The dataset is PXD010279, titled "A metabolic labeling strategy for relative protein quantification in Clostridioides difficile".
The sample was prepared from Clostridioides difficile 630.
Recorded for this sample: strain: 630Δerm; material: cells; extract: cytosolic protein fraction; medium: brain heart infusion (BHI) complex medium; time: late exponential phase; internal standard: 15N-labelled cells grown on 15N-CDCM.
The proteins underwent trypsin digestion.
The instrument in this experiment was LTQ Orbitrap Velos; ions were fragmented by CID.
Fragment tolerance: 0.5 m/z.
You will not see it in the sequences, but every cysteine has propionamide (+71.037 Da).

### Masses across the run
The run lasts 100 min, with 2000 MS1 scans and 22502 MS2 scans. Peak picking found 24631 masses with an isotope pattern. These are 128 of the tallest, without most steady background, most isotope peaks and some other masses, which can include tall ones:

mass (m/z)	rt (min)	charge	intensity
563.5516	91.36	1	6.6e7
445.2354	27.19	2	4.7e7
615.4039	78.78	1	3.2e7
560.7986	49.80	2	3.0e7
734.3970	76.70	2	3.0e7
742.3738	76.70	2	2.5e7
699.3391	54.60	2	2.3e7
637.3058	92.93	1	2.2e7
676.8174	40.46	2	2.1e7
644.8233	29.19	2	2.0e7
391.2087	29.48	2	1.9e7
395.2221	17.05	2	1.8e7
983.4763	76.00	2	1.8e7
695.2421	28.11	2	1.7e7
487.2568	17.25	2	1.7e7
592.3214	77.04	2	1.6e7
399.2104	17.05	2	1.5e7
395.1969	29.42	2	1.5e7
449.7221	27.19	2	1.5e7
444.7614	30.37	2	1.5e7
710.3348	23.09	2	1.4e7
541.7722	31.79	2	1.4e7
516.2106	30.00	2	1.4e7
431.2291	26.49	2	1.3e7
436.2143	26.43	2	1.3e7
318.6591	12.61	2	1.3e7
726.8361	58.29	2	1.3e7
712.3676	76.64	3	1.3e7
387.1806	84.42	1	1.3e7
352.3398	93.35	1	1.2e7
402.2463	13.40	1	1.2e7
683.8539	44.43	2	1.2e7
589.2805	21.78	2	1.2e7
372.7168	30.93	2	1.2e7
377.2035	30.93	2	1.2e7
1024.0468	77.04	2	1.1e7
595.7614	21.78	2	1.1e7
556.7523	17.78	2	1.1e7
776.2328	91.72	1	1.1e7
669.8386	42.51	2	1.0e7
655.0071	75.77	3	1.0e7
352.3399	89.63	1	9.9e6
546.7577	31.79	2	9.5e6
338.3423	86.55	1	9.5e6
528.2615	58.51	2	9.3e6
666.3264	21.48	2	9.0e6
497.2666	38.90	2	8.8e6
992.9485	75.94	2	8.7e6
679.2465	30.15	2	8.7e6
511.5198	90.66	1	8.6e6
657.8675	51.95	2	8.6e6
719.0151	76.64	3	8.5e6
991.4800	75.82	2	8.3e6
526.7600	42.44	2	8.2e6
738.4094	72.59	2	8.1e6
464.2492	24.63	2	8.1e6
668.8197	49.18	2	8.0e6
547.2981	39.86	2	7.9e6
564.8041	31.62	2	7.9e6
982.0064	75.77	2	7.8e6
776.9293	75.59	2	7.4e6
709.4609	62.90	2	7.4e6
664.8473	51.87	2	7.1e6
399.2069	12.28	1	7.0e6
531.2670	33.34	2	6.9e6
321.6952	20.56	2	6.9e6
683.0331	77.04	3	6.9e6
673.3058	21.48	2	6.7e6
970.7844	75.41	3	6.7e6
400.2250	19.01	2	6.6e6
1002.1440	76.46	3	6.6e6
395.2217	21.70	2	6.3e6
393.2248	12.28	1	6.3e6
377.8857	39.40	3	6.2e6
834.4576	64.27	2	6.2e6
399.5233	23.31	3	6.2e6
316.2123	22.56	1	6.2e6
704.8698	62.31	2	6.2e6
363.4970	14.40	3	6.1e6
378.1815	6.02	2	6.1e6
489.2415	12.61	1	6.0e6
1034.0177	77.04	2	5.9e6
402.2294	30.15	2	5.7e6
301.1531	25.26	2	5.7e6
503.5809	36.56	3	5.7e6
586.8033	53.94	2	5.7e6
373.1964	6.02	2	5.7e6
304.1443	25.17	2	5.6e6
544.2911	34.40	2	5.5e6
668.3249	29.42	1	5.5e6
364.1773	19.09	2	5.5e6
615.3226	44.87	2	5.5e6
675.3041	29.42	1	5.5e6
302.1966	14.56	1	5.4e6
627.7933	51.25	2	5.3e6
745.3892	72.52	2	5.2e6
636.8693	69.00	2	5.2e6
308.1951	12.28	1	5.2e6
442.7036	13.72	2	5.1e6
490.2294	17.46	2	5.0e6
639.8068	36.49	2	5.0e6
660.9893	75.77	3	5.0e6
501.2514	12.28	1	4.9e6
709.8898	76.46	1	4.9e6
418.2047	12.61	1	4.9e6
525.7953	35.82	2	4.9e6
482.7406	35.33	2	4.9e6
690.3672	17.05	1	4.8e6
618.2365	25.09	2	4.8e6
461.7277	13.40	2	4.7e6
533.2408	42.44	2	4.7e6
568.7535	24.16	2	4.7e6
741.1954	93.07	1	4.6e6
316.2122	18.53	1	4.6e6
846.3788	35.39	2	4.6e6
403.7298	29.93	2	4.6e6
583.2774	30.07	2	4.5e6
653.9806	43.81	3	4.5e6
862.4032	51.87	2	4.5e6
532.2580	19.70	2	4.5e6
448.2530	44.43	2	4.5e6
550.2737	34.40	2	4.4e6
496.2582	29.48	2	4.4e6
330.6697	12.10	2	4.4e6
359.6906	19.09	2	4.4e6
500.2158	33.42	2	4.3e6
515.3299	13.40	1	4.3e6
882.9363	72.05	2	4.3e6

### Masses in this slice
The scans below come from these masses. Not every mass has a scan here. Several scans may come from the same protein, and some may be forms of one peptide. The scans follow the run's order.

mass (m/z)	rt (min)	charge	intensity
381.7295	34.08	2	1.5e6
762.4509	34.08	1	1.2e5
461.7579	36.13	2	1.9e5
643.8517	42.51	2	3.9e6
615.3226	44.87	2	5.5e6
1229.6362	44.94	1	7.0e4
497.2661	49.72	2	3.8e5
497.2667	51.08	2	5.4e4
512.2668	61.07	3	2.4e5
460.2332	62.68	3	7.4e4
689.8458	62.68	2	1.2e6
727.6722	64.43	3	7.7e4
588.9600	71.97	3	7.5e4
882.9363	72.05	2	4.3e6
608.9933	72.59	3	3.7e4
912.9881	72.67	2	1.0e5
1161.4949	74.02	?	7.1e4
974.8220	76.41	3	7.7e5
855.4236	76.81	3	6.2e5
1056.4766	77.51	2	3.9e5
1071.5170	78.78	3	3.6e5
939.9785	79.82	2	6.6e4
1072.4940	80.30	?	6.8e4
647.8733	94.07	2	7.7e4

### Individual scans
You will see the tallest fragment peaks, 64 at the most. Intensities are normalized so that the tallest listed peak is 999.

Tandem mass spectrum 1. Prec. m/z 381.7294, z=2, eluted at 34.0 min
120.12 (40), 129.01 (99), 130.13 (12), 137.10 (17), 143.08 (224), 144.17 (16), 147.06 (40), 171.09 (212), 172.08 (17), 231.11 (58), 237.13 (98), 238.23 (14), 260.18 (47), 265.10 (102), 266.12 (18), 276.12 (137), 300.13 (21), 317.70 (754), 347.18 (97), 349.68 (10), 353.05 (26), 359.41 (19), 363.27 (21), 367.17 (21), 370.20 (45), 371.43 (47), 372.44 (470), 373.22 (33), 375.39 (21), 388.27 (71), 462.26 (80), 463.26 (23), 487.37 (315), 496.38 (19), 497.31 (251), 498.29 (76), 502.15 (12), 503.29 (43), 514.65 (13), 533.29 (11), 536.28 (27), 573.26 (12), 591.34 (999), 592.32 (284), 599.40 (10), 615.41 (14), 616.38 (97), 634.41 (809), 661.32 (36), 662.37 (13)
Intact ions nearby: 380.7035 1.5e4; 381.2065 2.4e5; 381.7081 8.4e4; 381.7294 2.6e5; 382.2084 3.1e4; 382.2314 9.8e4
Fragment ions: [(147.06, "y1 +K"), (260.18, "y2 +I"), (388.27, "y3 +Q"), (487.37, "y4 +V"), (634.41, "y5 +F"), (317.70, "y5++"), (129.01, "b2 +GA"), (276.12, "b3 +F"), (503.29, "b5 +VQ"), (616.38, "b6 +I"), (370.20, "y3-H2O"), (347.18, "a4"), (372.44, "precursor-H2O++"), (120.12, "Imm-F")]
First choice: GAFVQIK
Confidence: almost certain
Protein: 30S ribosomal protein S1 (rpsA, Q18AI4)

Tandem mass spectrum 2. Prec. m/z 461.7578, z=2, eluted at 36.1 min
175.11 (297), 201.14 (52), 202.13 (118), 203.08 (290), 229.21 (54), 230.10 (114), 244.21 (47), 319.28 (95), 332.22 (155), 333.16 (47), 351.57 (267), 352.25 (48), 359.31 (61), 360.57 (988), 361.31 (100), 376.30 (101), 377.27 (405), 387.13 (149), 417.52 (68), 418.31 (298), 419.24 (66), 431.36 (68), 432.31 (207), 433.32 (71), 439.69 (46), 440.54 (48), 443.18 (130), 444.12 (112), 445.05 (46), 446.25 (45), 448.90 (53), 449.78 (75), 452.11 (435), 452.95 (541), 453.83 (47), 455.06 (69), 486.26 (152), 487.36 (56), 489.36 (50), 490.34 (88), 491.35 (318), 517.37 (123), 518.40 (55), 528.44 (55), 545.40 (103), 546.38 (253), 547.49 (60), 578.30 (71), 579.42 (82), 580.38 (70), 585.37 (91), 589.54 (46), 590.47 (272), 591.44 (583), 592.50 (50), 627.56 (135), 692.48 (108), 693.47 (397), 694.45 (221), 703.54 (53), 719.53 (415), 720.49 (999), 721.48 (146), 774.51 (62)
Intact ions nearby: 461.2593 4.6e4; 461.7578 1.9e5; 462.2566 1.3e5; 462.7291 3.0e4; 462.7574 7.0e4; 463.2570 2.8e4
Fragment ions: [(175.11, "y1 +R"), (376.30, "y3 +SN"), (546.38, "y5 +LG"), (693.47, "y6 +F"), (230.10, "b2 +TK"), (377.27, "b3 +F"), (490.34, "b4 +L"), (528.44, "y5-H2O"), (202.13, "a2"), (452.95, "precursor-H2O++"), (694.45, "y6 isotope")]
First choice: TKFLGSNR
Confidence: more likely than not
Protein: Ferredoxin (CD630_31210, Q184V9), if the peptide is right

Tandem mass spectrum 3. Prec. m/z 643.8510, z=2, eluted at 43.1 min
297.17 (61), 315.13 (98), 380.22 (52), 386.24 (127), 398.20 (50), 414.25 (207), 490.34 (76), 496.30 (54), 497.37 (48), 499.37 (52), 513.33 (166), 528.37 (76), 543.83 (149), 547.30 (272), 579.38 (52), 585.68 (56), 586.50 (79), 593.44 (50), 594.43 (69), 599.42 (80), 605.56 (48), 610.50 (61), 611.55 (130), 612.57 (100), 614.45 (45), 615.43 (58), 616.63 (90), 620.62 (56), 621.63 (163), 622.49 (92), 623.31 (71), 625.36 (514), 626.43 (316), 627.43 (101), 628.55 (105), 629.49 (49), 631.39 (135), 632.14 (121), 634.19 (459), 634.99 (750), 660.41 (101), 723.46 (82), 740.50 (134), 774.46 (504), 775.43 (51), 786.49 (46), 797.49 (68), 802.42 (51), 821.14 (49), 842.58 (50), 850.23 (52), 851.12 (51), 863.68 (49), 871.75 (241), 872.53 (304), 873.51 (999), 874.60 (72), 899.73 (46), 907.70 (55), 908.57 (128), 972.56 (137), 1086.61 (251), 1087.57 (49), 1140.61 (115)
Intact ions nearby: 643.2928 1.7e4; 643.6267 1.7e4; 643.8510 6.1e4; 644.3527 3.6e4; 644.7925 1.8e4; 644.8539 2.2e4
Fragment ions: [(490.34, "y4"), (547.30, "y5 +G"), (660.41, "y6 +I"), (774.46, "y7 +N"), (873.51, "y8 +V"), (972.56, "y9 +V"), (1086.61, "y10 +N"), (543.83, "y10++"), (594.43, "y11++ +T"), (315.13, "b3 +VTN"), (414.25, "b4 +V"), (513.33, "b5 +V"), (627.43, "b6 +N"), (740.50, "b7 +I"), (797.49, "b8 +G"), (1140.61, "b11 +DEV"), (297.17, "b3-H2O"), (496.30, "b5-NH3"), (723.46, "b7-NH3"), (386.24, "a4"), (599.42, "a6"), (634.99, "precursor-H2O++"), (775.43, "y7 isotope"), (874.60, "y8 isotope"), (1087.57, "y10 isotope")]
First choice: VTNVVNIGDEVK
Confidence: almost certain
Protein: 30S ribosomal protein S1 (rpsA, Q18AI4)

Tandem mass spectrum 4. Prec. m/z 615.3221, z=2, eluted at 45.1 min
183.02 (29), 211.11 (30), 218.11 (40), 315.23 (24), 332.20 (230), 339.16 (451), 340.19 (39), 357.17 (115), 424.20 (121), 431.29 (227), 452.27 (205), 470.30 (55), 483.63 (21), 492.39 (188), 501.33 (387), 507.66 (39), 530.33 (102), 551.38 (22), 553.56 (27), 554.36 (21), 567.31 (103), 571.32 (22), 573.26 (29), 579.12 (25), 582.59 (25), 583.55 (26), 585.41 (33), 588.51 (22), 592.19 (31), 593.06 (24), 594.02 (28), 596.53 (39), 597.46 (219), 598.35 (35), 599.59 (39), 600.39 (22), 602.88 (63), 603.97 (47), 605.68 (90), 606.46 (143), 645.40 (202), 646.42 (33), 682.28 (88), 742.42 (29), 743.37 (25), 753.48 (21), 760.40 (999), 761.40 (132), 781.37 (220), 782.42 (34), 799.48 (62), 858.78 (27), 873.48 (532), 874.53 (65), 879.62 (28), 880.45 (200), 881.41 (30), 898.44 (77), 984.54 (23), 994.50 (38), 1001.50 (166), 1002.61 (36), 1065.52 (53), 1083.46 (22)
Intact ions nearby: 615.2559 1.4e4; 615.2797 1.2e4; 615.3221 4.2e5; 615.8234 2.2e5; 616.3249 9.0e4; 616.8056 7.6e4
Fragment ions: [(218.11, "y2 +AK"), (332.20, "y3 +N"), (431.29, "y4 +V"), (530.33, "y5 +V"), (645.40, "y6 +D"), (760.40, "y7 +D"), (873.48, "y8 +I"), (1001.50, "y9 +Q"), (501.33, "y9++"), (357.17, "b3 +EVQ"), (470.30, "b4 +I"), (585.41, "b5 +D"), (799.48, "b7 +DV"), (898.44, "b8 +V"), (1083.46, "b10 +NA"), (315.23, "y3-NH3"), (742.42, "y7-H2O"), (492.39, "y9-H2O++"), (211.11, "b2-H2O"), (339.16, "b3-H2O"), (452.27, "b4-H2O"), (567.31, "b5-H2O"), (682.28, "b6-H2O"), (781.37, "b7-H2O"), (880.45, "b8-H2O"), (994.50, "b9-H2O"), (1065.52, "b10-H2O"), (606.46, "precursor-H2O++"), (646.42, "y6 isotope"), (761.40, "y7 isotope"), (874.53, "y8 isotope"), (1002.61, "y9 isotope")]
First choice: EVQIDDVVNAK
Confidence: almost certain
Protein: 30S ribosomal protein S1 (rpsA, Q18AI4)

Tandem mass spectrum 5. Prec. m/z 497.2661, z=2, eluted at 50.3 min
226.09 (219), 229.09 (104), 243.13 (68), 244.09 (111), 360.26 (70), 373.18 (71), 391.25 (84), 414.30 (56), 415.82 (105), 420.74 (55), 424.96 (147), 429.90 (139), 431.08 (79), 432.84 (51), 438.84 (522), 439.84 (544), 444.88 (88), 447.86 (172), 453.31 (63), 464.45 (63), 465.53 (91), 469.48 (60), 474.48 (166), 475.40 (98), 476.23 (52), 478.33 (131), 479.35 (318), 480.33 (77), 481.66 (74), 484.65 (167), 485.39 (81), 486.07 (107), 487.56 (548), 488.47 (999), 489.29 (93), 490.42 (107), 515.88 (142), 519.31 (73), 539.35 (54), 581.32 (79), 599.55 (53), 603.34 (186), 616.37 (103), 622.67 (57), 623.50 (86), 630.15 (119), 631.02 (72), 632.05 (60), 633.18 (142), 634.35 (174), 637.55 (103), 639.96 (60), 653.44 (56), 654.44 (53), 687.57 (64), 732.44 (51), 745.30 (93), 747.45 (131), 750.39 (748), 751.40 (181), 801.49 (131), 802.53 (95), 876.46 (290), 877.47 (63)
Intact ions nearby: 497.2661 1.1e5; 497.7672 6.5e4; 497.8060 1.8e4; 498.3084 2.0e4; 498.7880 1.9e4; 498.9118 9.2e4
Fragment ions: [(360.26, "y3 +LEV"), (603.34, "y5 +KD"), (750.39, "y6 +F"), (439.84, "y7++ +K"), (244.09, "b2 +DK"), (391.25, "b3 +F"), (519.31, "b4 +K"), (634.35, "b5 +D"), (747.45, "b6 +L"), (876.46, "b7 +E"), (438.84, "b7++"), (229.09, "y2-H2O"), (732.44, "y6-H2O"), (226.09, "b2-H2O"), (373.18, "b3-H2O"), (616.37, "b5-H2O"), (488.47, "precursor-H2O++"), (751.40, "y6 isotope"), (877.47, "b7 isotope")]
First choice: DKFKDLEV
Confidence: almost certain
Protein: 30S ribosomal protein S1 (rpsA, Q18AI4)

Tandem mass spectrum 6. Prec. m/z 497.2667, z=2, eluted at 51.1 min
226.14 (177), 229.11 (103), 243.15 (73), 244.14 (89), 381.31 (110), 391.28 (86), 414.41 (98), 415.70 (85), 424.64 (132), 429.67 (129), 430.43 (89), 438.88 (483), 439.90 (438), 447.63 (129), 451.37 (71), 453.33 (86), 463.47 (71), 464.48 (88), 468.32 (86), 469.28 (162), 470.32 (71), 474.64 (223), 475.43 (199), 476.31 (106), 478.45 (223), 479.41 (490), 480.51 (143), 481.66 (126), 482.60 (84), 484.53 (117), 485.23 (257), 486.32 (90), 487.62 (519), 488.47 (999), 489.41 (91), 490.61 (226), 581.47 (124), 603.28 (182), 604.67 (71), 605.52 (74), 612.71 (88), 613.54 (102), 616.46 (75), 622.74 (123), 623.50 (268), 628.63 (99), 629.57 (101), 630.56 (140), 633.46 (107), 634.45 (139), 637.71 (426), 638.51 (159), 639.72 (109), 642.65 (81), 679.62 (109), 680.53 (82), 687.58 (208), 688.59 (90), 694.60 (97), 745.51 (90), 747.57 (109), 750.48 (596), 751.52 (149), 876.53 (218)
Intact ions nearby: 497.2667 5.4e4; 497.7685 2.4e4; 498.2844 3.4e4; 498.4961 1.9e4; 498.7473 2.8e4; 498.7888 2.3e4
Same precursor as scan 5. Shared peaks include that scan's b2, b3, b5, b6, b7, b7++, y5 and y6.
Fragment ions: [(603.28, "y5"), (750.48, "y6 +F"), (244.14, "b2 +DK"), (391.28, "b3 +F"), (634.45, "b5 +KD"), (747.57, "b6 +L"), (876.53, "b7 +E"), (438.88, "b7++"), (226.14, "b2-H2O"), (616.46, "b5-H2O"), (488.47, "precursor-H2O++"), (751.52, "y6 isotope")]
First choice: DKFKDLEV
Confidence: almost certain
Protein: 30S ribosomal protein S1 (rpsA, Q18AI4)

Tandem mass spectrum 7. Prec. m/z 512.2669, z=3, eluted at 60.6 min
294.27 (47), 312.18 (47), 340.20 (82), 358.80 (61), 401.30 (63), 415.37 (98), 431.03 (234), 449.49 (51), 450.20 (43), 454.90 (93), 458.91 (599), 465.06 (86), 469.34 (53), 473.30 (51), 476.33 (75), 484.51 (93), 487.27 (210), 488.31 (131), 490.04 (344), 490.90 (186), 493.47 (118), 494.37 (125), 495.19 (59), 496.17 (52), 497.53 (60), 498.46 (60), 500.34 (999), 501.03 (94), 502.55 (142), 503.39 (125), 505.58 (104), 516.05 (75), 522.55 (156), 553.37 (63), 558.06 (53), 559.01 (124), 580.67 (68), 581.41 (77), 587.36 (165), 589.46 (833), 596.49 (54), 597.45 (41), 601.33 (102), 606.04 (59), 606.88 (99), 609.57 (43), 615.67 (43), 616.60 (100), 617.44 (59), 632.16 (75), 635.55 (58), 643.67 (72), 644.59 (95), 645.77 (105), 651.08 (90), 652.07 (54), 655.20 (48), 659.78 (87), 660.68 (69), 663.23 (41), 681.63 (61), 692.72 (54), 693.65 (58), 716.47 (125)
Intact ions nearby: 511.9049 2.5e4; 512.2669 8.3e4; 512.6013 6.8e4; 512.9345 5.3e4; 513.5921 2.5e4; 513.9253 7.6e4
Fragment ions: [(587.36, "y5"), (716.47, "y6 +E"), (415.37, "y7++ +L"), (458.91, "y8++ +S"), (589.46, "y10++ +FN"), (645.77, "y11++ +L"), (340.20, "b3-H2O"), (487.27, "b4-H2O"), (601.33, "b5-H2O")]
First choice: EDLFNSLEVGQKR
Confidence: almost certain
Protein: 30S ribosomal protein S1 (rpsA, Q18AI4)

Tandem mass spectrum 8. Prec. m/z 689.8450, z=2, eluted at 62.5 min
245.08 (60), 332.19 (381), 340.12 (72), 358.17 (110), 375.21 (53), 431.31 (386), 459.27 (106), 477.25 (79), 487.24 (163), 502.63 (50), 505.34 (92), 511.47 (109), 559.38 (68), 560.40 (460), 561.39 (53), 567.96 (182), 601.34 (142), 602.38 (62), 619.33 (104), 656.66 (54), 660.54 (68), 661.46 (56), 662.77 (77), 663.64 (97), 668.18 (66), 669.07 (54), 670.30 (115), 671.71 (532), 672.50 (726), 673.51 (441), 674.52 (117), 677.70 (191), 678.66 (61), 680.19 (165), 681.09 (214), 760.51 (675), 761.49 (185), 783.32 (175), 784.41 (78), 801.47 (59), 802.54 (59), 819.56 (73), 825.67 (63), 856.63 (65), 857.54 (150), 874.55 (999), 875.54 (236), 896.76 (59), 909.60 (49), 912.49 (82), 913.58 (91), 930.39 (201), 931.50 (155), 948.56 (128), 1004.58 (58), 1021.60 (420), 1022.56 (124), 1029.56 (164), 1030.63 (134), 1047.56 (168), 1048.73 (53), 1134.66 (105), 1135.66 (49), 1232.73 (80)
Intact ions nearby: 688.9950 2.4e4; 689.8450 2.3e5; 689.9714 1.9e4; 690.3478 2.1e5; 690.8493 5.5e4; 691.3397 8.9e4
Compared with scan 7, the neutral mass is about 156.10 Da lighter. Shifted by that mass, divided by the ion's charge: that scan's y5 to 431.31 (y4 here), y6 to 560.40 (y5 here), y10++ to 511.47 (y9++ here), y11++ to 567.96 (y10++ here).
Fragment ions: [(332.19, "y3 +GQK"), (431.31, "y4 +V"), (560.40, "y5 +E"), (673.51, "y6 +L"), (760.51, "y7 +S"), (874.55, "y8 +N"), (1021.60, "y9 +F"), (511.47, "y9++"), (1134.66, "y10 +L"), (567.96, "y10++"), (245.08, "b2 +ED"), (358.17, "b3 +L"), (505.34, "b4 +F"), (619.33, "b5 +N"), (819.56, "b7 +SL"), (948.56, "b8 +E"), (1047.56, "b9 +V"), (856.63, "y8-H2O"), (857.54, "y8-NH3"), (1004.58, "y9-NH3"), (340.12, "b3-H2O"), (487.24, "b4-H2O"), (601.34, "b5-H2O"), (801.47, "b7-H2O"), (802.54, "b7-NH3"), (1029.56, "b9-H2O"), (477.25, "a4"), (681.09, "precursor-H2O++"), (561.39, "y5 isotope"), (674.52, "y6 isotope"), (761.49, "y7 isotope"), (875.54, "y8 isotope"), (1022.56, "y9 isotope"), (1030.63, "b9-H2O isotope"), (1048.73, "b9 isotope"), (1135.66, "y10 isotope")]
First choice: EDLFNSLEVGQK
Confidence: almost certain
Protein: 30S ribosomal protein S1 (rpsA, Q18AI4)

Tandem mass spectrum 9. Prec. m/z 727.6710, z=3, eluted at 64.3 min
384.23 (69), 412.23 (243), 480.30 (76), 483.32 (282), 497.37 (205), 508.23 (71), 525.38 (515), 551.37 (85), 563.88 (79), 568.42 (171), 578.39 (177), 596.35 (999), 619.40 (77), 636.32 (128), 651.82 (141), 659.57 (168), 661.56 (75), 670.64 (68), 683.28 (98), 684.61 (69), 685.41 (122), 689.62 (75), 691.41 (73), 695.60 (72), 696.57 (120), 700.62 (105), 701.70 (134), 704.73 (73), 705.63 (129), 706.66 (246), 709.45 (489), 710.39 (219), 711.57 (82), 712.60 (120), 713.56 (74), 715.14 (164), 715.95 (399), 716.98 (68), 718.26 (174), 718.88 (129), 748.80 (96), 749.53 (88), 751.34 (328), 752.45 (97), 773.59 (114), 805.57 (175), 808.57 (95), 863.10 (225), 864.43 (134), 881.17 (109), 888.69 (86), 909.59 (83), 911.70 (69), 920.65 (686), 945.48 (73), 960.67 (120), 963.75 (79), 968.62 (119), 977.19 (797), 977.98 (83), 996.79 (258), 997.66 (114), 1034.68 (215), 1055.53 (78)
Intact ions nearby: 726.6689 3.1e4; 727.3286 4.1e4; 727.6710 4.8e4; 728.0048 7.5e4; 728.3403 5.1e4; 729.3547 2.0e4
Fragment ions: [(508.23, "y4"), (636.32, "y5 +Q"), (751.34, "y6 +D"), (864.43, "y7 +I"), (563.88, "y9++ +DM(+15.99)"), (748.80, "y12++ +KIE"), (805.57, "y13++ +I"), (863.10, "y14++ +D"), (920.65, "y15++ +D"), (977.19, "y16++ +I"), (651.82, "y16+++"), (1034.68, "y17++ +D"), (685.41, "b6"), (1055.53, "b9 +KIE"), (659.57, "b11++ +DM(+15.99)"), (715.95, "b12++ +I"), (773.59, "b13++ +D"), (752.45, "y6 isotope")]
First choice: LDIDDIKIEDM(+15.99)IDQDM(+15.99)AR
Confidence: almost certain
Protein: Probable glycine dehydrogenase (decarboxylating) subunit 2 (gcvPB, Q186L4)

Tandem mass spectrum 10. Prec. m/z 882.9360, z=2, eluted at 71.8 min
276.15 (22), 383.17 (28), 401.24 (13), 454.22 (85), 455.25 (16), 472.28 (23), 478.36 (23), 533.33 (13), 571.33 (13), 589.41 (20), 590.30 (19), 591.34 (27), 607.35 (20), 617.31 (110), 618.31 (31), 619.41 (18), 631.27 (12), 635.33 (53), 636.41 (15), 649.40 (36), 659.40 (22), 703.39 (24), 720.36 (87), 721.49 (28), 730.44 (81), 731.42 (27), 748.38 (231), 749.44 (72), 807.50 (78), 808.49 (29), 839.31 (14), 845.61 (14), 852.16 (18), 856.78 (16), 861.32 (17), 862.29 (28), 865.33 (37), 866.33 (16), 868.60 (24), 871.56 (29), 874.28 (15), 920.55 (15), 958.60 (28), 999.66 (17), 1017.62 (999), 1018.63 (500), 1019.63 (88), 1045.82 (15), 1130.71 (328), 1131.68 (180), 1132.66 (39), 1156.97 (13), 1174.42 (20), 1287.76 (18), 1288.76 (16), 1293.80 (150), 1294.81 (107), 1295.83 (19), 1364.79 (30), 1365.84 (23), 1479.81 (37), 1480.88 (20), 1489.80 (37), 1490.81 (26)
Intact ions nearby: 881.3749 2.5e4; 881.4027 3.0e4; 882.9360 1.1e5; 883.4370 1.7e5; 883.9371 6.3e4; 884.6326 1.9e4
Fragment ions: [(276.15, "y2 +TR"), (478.36, "y4 +SD"), (591.34, "y5 +L"), (720.36, "y6 +E"), (807.50, "y7 +S"), (1017.62, "y9 +PI"), (1130.71, "y10 +L"), (1293.80, "y11 +Y"), (1364.79, "y12 +A"), (1479.81, "y13 +D"), (401.24, "b4"), (472.28, "b5 +A"), (635.33, "b6 +Y"), (748.38, "b7 +L"), (958.60, "b9 +PI"), (1287.76, "b12 +SEL"), (1489.80, "b14 +SD"), (703.39, "y6-NH3"), (383.17, "b4-H2O"), (454.22, "b5-H2O"), (617.31, "b6-H2O"), (730.44, "b7-H2O"), (607.35, "a6"), (455.25, "b5-H2O isotope"), (636.41, "b6 isotope"), (721.49, "y6 isotope"), (731.42, "b7-H2O isotope"), (749.44, "b7 isotope"), (808.49, "y7 isotope"), (1018.63, "y9 isotope"), (1131.68, "y10 isotope"), (1288.76, "b12 isotope"), (1294.81, "y11 isotope"), (1365.84, "y12 isotope"), (1480.88, "y13 isotope"), (1490.81, "b14 isotope")]
First choice: EGVDAYLPISELSDTR
Confidence: almost certain
Protein: 30S ribosomal protein S1 (rpsA, Q18AI4)

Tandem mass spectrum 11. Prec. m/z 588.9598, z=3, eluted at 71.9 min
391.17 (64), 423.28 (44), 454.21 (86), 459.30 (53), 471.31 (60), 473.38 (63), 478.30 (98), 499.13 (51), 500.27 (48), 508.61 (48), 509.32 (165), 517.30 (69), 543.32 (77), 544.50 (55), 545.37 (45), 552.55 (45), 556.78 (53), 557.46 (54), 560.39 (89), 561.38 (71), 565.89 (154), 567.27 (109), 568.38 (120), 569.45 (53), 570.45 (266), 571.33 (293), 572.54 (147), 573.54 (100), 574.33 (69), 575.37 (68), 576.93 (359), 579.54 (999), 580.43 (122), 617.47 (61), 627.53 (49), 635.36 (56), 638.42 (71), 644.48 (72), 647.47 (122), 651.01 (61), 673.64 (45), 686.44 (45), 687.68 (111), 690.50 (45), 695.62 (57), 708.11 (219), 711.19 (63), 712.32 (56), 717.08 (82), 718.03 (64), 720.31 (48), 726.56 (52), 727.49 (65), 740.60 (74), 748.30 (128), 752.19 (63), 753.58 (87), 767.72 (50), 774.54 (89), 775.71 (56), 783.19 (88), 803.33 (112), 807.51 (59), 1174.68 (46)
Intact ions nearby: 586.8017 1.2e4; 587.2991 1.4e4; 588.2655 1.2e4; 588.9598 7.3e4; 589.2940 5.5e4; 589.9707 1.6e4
Same neutral mass as scan 10, at another charge and at about the same time. The peaks in common include scan 10's b7, y4, y6 and y7.
Fragment ions: [(391.17, "y3 +DTR"), (478.30, "y4 +S"), (720.31, "y6 +EL"), (807.51, "y7 +S"), (509.32, "y9++ +PI"), (565.89, "y10++ +L"), (647.47, "y11++ +Y"), (740.60, "y13++ +DA"), (748.30, "b7"), (423.28, "b8++ +P"), (1174.68, "b11 +ISE"), (644.48, "b12++ +L"), (687.68, "b13++ +S"), (454.21, "b5-H2O")]
First choice: EGVDAYLPISELSDTR
Confidence: almost certain
Protein: 30S ribosomal protein S1 (rpsA, Q18AI4)

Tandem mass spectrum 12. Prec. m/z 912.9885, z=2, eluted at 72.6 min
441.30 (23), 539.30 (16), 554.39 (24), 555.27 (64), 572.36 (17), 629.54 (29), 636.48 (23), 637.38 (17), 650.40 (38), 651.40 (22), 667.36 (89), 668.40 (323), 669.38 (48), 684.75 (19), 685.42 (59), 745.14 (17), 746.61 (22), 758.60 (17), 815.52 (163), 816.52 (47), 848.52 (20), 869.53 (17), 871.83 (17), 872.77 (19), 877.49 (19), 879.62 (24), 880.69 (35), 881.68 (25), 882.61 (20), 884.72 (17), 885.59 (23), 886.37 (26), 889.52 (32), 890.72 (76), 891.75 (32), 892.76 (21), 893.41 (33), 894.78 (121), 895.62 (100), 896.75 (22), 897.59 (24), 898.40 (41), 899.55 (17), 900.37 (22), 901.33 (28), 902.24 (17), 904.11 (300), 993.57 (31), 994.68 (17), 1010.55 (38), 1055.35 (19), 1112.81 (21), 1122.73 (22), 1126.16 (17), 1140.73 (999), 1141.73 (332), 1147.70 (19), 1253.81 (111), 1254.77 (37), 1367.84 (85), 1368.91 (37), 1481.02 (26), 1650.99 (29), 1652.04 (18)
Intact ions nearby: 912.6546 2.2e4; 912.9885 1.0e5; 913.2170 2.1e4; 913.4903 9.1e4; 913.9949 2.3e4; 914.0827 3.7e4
Fragment ions: [(629.54, "y5"), (758.60, "y6 +E"), (815.52, "y7 +G"), (1140.73, "y10 +PEV"), (1253.81, "y11 +L"), (1367.84, "y12 +N"), (1481.02, "y13 +L"), (572.36, "b5"), (685.42, "b6 +L"), (1010.55, "b9 +PEV"), (1650.99, "b15"), (897.59, "y8-NH3"), (1122.73, "y10-H2O"), (441.30, "b4-NH3"), (554.39, "b5-H2O"), (555.27, "b5-NH3"), (667.36, "b6-H2O"), (668.40, "b6-NH3"), (893.41, "b8-H2O"), (993.57, "b9-NH3"), (904.11, "precursor-H2O++"), (669.38, "b6-NH3 isotope"), (816.52, "y7 isotope"), (994.68, "b9-NH3 isotope"), (1141.73, "y10 isotope"), (1254.77, "y11 isotope"), (1368.91, "y12 isotope"), (1652.04, "b15 isotope")]
First choice: QSELNLPEVGELELVR
Confidence: almost certain
Protein: Probable glycine dehydrogenase (decarboxylating) subunit 2 (gcvPB, Q186L4)

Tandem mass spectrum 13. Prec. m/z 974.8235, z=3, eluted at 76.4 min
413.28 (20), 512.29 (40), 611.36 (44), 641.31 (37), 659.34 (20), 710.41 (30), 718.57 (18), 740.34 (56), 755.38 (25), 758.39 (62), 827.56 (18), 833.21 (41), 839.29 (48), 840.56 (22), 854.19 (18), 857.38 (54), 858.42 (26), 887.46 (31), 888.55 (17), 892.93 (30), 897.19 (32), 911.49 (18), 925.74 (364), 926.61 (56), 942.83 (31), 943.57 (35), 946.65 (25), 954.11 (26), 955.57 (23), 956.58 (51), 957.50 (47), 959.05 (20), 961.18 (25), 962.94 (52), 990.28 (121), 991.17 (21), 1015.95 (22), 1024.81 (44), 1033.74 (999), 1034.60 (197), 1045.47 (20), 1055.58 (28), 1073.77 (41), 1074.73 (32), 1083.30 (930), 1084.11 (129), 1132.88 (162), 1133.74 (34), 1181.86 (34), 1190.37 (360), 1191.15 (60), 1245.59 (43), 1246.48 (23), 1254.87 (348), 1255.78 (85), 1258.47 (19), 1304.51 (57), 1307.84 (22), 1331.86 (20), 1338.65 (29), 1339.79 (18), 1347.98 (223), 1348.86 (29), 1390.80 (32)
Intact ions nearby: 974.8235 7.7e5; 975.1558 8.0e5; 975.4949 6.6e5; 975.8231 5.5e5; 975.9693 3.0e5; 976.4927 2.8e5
Fragment ions: [(946.65, "y8"), (1307.84, "y11 +VYV"), (897.19, "y15++"), (925.74, "y16++ +G"), (990.28, "y17++ +E"), (1033.74, "y18++ +S"), (1083.30, "y19++ +V"), (1132.88, "y20++ +V"), (1190.37, "y21++ +D"), (1254.87, "y22++ +E"), (1347.98, "y24++ +SV"), (659.34, "b6"), (758.39, "b7 +V"), (857.38, "b8 +V"), (641.31, "b6-H2O"), (740.34, "b7-H2O"), (1055.58, "b10-H2O"), (858.42, "b8 isotope")]
First choice: VESVEDVVSEGQEVEVYVLDVNKETK
Confidence: almost certain
Protein: 30S ribosomal protein S1 (rpsA, Q18AI4)

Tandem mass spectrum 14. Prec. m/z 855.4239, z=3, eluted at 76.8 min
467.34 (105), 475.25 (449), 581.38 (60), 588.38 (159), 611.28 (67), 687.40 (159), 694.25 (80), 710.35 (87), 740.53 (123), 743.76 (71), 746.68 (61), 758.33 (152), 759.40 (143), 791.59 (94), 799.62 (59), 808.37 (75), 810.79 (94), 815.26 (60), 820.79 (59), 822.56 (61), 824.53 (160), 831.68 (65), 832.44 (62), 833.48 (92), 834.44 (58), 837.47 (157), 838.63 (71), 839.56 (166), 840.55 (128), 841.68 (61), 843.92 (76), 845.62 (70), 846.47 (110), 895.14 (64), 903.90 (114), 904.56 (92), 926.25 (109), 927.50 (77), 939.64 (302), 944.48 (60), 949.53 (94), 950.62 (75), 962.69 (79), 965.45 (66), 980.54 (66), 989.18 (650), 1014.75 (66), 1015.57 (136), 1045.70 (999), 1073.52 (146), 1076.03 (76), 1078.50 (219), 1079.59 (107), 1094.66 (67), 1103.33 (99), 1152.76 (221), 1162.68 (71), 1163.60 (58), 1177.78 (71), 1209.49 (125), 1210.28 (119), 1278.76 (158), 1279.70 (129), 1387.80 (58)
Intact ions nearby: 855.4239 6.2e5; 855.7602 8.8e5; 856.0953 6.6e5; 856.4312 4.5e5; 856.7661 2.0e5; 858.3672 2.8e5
Compared with scan 13, this peptide measures about 358.20 Da lighter. Shared peaks include scan 13's b7. Shifted by that mass, divided by the ion's charge: that scan's y8 to 588.38 (y5 here), y11 to 949.53 (y8 here), y16++ to 746.68 (y13++ here), y17++ to 810.79 (y14++ here), y19++ to 903.90 (y16++ here).
Fragment ions: [(475.25, "y4"), (588.38, "y5 +L"), (687.40, "y6 +V"), (949.53, "y8 +VY"), (1078.50, "y9 +E"), (1177.78, "y10 +V"), (746.68, "y13++ +GQE"), (810.79, "y14++ +E"), (903.90, "y16++ +VS"), (758.33, "b7"), (944.48, "b9 +VS"), (1073.52, "b10 +E"), (694.25, "b13++ +GQE"), (743.76, "b14++ +V"), (808.37, "b15++ +E"), (939.64, "b17++ +VY"), (989.18, "b18++ +V"), (1045.70, "b19++ +L"), (1103.33, "b20++ +D"), (1152.76, "b21++ +V"), (1209.49, "b22++ +N"), (833.48, "y7-NH3"), (834.44, "y7-NH3 isotope"), (1079.59, "y9 isotope")]
First choice: VESVEDVVSEGQEVEVYVLDVNK
Confidence: highly likely
Protein: 30S ribosomal protein S1 (rpsA, Q18AI4)

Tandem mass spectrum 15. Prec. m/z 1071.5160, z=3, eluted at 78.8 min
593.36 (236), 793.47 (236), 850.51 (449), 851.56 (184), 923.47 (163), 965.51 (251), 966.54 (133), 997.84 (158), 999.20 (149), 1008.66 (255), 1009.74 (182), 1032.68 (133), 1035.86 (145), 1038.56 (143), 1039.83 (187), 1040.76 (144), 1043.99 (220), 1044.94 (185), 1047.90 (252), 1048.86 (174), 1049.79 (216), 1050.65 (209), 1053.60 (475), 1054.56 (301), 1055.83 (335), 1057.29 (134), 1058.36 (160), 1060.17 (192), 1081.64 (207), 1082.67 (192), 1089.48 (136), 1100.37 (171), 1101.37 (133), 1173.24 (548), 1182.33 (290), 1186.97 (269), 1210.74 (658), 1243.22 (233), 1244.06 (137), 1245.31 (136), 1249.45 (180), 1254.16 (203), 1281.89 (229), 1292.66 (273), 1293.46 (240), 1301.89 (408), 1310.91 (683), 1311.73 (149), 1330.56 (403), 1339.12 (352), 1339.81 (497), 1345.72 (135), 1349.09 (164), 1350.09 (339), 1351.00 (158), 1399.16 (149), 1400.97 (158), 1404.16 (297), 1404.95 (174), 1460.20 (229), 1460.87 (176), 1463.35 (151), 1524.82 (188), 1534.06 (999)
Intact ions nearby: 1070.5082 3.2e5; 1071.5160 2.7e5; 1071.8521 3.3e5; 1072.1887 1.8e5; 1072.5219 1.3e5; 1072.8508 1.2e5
Fragment ions: [(593.36, "y5"), (793.47, "y7 +SI"), (850.51, "y8 +G"), (1057.29, "b9"), (1182.33, "b20++"), (1210.74, "b21++ +G"), (1254.16, "b22++ +S"), (1310.91, "b23++ +I"), (1339.12, "b24++ +G"), (1460.20, "b26++ +EL"), (1534.06, "b27++ +F"), (1032.68, "y10-H2O"), (1008.66, "b17-H2O++"), (1173.24, "b20-H2O++"), (1301.89, "b23-H2O++"), (1524.82, "b27-H2O++"), (851.56, "y8 isotope")]
First choice: EATREPEEDITEYLEVEESLGSIGELFK
Confidence: highly likely
Protein: 30S ribosomal protein S1 (rpsA, Q18AI4)

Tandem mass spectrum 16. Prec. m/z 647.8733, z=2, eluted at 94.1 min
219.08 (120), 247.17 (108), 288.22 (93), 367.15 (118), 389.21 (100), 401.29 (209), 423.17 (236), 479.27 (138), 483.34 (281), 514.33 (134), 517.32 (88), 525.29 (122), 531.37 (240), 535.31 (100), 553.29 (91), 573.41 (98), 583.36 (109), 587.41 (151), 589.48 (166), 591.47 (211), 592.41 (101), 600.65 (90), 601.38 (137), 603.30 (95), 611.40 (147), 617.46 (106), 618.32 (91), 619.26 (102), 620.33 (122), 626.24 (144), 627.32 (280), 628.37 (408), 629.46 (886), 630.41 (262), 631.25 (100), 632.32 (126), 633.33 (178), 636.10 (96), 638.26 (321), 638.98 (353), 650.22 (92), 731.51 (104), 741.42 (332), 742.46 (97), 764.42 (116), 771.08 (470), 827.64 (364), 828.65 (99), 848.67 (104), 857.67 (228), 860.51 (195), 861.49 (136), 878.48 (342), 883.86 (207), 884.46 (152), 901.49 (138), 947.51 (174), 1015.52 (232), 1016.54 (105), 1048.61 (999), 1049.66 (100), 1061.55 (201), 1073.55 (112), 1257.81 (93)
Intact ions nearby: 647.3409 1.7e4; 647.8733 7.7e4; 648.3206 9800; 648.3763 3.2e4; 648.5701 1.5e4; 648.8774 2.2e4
Fragment ions: [(423.17, "y3 +YIK"), (764.42, "y6 +LEV"), (878.48, "y7 +N"), (1048.61, "y9 +GL"), (247.17, "b2 +FV"), (531.37, "b5 +GLN"), (633.33, "y5-H2O"), (860.51, "y7-H2O"), (514.33, "b5-NH3"), (627.32, "b6-NH3"), (219.08, "a2"), (389.21, "a4"), (638.98, "precursor-H2O++"), (861.49, "y7-H2O isotope"), (1049.66, "y9 isotope")]
First choice: FVGLNLEVYIK
Confidence: highly likely
Protein: 30S ribosomal protein S1 (rpsA, Q18AI4)

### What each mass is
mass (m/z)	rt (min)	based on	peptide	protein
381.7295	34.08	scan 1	GAFVQIK	rpsA
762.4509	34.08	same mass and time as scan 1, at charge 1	GAFVQIK	rpsA
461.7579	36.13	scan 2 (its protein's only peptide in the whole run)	TKFLGSNR (uncertain)	Ferredoxin (Q184V9), if the peptide is right (rests on one peptide)
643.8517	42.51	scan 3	VTNVVNIGDEVK	rpsA
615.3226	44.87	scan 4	EVQIDDVVNAK	rpsA
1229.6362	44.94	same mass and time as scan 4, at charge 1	EVQIDDVVNAK	rpsA
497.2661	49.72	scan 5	DKFKDLEV	rpsA
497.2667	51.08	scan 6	DKFKDLEV	rpsA
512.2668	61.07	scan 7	EDLFNSLEVGQKR	rpsA
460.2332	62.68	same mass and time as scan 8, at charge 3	EDLFNSLEVGQK	rpsA
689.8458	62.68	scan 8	EDLFNSLEVGQK	rpsA
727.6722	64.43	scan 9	LDIDDIKIEDM(+15.99)IDQDM(+15.99)AR	gcvPB
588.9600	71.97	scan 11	EGVDAYLPISELSDTR	rpsA
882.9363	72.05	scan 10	EGVDAYLPISELSDTR	rpsA
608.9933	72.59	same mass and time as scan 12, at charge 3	QSELNLPEVGELELVR	gcvPB
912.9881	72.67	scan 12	QSELNLPEVGELELVR	gcvPB
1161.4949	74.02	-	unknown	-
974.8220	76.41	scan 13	VESVEDVVSEGQEVEVYVLDVNKETK	rpsA
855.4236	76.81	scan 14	VESVEDVVSEGQEVEVYVLDVNK	rpsA
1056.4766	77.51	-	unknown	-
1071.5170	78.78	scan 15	EATREPEEDITEYLEVEESLGSIGELFK	rpsA
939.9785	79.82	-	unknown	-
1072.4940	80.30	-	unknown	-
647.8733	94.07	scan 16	FVGLNLEVYIK	rpsA

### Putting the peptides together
- Scans 1, 3, 4, 5, 6, 7, 8, 10, 11, 13, 14, 15 and 16: 11 peptides of 30S ribosomal protein S1 (rpsA, Q18AI4). These scans cover residues 156-166, 225-237, 270-295, 315-325, 333-355, 359-370 and 389-424 of its 424 residues.
- Scans 9 and 12: 2 peptides of Probable glycine dehydrogenase (decarboxylating) subunit 2 (gcvPB, Q186L4). These scans cover residues 24-57 of its 485 residues.